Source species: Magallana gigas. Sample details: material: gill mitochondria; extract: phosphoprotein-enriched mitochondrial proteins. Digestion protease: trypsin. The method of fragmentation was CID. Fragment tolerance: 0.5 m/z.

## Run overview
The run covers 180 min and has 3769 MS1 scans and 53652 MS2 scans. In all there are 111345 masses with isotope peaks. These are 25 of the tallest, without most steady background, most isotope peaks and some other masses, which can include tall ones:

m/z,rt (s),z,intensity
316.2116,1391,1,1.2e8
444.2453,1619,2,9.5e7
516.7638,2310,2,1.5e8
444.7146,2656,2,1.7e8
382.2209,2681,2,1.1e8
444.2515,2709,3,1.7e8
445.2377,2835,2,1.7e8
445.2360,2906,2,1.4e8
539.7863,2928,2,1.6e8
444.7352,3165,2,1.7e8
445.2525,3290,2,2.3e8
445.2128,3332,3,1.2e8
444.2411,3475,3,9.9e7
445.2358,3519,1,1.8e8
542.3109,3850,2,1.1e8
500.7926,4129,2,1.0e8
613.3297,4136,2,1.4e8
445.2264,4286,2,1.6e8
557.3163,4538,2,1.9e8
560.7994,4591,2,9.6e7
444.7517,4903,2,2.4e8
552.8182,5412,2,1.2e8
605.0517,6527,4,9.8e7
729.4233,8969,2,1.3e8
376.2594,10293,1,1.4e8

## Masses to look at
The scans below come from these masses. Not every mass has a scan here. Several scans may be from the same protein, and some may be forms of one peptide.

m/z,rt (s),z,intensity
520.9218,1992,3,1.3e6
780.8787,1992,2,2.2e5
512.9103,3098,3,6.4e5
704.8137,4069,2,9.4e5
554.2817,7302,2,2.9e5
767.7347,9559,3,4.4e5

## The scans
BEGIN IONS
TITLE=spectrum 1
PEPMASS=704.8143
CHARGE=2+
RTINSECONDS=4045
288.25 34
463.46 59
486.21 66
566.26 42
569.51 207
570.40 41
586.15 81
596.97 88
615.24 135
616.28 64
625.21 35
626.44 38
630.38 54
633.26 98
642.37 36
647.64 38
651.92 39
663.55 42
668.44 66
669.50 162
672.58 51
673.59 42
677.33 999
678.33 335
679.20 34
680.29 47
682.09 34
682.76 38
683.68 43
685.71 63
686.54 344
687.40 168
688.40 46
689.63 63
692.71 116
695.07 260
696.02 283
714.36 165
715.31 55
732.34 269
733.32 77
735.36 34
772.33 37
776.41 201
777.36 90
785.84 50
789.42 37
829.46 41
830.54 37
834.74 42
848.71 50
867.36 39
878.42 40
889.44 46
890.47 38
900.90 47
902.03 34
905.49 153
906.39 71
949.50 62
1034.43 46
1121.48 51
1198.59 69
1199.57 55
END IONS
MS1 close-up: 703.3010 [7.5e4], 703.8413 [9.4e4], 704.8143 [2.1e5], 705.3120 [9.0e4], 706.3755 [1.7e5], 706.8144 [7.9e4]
Putative peptide: SEASEEVPEEFR
How sure: 99%
Annotated peaks:
288.25	b3
486.21	b5-18
596.97	y10(2+)
615.24	b6-18
616.28	b6-18 M+1
633.26	b6
677.33	y5
678.33	y5 M+1
696.02	parent-18(2+)
714.36	b7-18
715.31	b7-18 M+1
732.34	b7
733.32	b7 M+1
776.41	y6
777.36	y6 M+1
829.46	b8
905.49	y7
906.39	y7 M+1
1034.43	y8
1121.48	y9

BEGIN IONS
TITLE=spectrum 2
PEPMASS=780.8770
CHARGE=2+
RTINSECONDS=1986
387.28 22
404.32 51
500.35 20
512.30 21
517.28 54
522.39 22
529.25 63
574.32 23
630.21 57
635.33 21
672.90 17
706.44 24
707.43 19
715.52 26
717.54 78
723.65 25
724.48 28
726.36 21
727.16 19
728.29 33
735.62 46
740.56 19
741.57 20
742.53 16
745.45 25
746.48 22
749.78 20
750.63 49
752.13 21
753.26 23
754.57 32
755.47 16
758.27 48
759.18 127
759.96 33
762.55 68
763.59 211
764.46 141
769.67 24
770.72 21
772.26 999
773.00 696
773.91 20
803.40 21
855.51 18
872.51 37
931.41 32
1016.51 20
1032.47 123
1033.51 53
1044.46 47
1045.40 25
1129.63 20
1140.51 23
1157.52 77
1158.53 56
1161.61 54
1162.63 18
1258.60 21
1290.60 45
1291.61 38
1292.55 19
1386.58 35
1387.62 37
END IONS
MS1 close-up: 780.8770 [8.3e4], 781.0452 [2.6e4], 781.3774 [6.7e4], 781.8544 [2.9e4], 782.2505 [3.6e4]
Putative peptide: NREEC[Carbamidomethyl]NQLLTQR
How sure: 99%
Annotated peaks:
387.28	y3-17
404.32	y3
500.35	y4-17
512.30	b4-17
517.28	y4
529.25	b4
772.26	parent-18(2+)
803.40	b6
872.51	y7
931.41	b7
1032.47	y8
1033.51	y8 M+1
1044.46	b8
1045.40	b8 M+1
1140.51	b9-17
1157.52	b9
1158.53	b9 M+1
1161.61	y9
1162.63	y9 M+1
1258.60	b10
1290.60	y10
1291.61	y10 M+1
1386.58	b11
1387.62	b11 M+1

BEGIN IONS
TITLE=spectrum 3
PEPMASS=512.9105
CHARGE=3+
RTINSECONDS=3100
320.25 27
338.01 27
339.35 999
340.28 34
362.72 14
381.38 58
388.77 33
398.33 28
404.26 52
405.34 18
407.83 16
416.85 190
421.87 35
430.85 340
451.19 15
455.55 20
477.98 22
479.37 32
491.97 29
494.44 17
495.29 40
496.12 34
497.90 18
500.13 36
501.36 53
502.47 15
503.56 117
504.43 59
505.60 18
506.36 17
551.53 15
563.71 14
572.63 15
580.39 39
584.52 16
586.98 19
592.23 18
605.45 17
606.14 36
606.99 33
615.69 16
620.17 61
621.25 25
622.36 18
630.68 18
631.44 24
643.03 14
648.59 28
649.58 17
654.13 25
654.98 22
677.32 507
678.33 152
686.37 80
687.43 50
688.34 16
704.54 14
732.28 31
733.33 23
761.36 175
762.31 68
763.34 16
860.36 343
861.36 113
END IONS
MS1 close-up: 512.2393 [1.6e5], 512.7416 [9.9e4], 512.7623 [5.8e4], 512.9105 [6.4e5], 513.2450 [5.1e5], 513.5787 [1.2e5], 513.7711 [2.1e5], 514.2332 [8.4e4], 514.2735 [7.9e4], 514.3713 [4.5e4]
Against scan 1, this peptide measures about 128.10 Da heavier. Recurring here: that scan's y5. Moved by the same mass: that scan's b6 to 761.36 (b7 here), b7 to 860.36 (b8 here).
Putative peptide: KSEASEEVPEEFR
How sure: 99%
Annotated peaks:
339.35	y5(2+)
381.38	b7(2+)
388.77	y6(2+)
430.85	b8(2+)
479.37	b9(2+)
503.56	b5
580.39	y4
677.32	y5
678.33	y5 M+1
761.36	b7
762.31	b7 M+1
860.36	b8
861.36	b8 M+1

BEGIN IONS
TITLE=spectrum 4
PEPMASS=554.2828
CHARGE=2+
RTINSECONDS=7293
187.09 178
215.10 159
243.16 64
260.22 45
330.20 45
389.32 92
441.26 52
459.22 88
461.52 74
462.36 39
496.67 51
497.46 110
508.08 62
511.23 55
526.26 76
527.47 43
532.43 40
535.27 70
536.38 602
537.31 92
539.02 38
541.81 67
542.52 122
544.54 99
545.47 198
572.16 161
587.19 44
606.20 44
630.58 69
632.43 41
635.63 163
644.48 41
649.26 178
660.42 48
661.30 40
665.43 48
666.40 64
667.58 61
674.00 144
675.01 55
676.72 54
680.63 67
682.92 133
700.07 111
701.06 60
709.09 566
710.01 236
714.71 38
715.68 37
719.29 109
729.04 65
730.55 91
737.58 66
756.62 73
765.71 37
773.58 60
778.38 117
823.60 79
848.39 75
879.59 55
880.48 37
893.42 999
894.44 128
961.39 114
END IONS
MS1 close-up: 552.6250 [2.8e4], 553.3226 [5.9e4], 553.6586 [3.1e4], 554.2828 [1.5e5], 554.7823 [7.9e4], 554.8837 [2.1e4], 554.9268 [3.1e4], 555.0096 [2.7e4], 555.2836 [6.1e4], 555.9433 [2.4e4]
Putative peptide: DVDELFEIK
How sure: 99%
Annotated peaks:
187.09	a2
215.10	b2
243.16	y2-17
260.22	y2
330.20	b3
389.32	y3
459.22	b4
536.38	y4
537.31	y4 M+1
545.47	parent-18(2+)
572.16	b5
632.43	y5-17
649.26	y5
719.29	b6
778.38	y6
848.39	b7
893.42	y7
894.44	y7 M+1
961.39	b8

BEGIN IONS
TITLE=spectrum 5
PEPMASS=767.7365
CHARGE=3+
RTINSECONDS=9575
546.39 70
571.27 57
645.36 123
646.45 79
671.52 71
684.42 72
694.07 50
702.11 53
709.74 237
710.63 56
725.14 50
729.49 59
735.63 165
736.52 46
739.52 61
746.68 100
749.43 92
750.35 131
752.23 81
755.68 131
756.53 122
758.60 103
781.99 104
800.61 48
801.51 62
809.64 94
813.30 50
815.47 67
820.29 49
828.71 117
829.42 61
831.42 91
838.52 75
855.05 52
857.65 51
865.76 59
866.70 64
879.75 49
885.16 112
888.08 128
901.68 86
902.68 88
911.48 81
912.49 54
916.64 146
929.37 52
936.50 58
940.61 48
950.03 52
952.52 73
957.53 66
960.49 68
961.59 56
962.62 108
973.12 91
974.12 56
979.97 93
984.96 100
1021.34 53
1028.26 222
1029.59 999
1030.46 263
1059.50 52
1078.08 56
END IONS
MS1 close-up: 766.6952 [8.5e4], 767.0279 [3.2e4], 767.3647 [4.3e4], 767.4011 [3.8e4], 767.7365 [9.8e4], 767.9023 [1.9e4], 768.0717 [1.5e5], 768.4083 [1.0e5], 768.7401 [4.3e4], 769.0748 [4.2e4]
Putative peptide: VFDAVELSHLMVEFINNVPK
How sure: 98%
Annotated peaks:
571.27	y5
684.42	y6
809.64	b14(2+)
831.42	y7
960.49	y8
979.97	b17(2+)
1028.26	y18(2+)
1029.59	b18(2+)
1059.50	y9

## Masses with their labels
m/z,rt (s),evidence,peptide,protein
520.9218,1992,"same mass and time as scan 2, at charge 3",NREEC[Carbamidomethyl]NQLLTQR,Selenoprotein F/M domain-containing protein (A0A8W8JX33)
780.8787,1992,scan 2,NREEC[Carbamidomethyl]NQLLTQR,Selenoprotein F/M domain-containing protein (A0A8W8JX33)
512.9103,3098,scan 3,KSEASEEVPEEFR,Selenoprotein F/M domain-containing protein (A0A8W8JX33)
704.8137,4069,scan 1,SEASEEVPEEFR,Selenoprotein F/M domain-containing protein (A0A8W8JX33)
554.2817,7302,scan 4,DVDELFEIK,Coatomer subunit epsilon (A0A8W8HRP2)
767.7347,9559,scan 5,VFDAVELSHLMVEFINNVPK,Dedicator of cytokinesis protein 1 (A0A8W8J173)

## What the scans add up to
- Scans 1, 2 and 3: 3 peptides of Selenoprotein F/M domain-containing protein (A0A8W8JX33, Magallana gigas). These scans cover residues 108-119 and 124-136 of its 146 residues.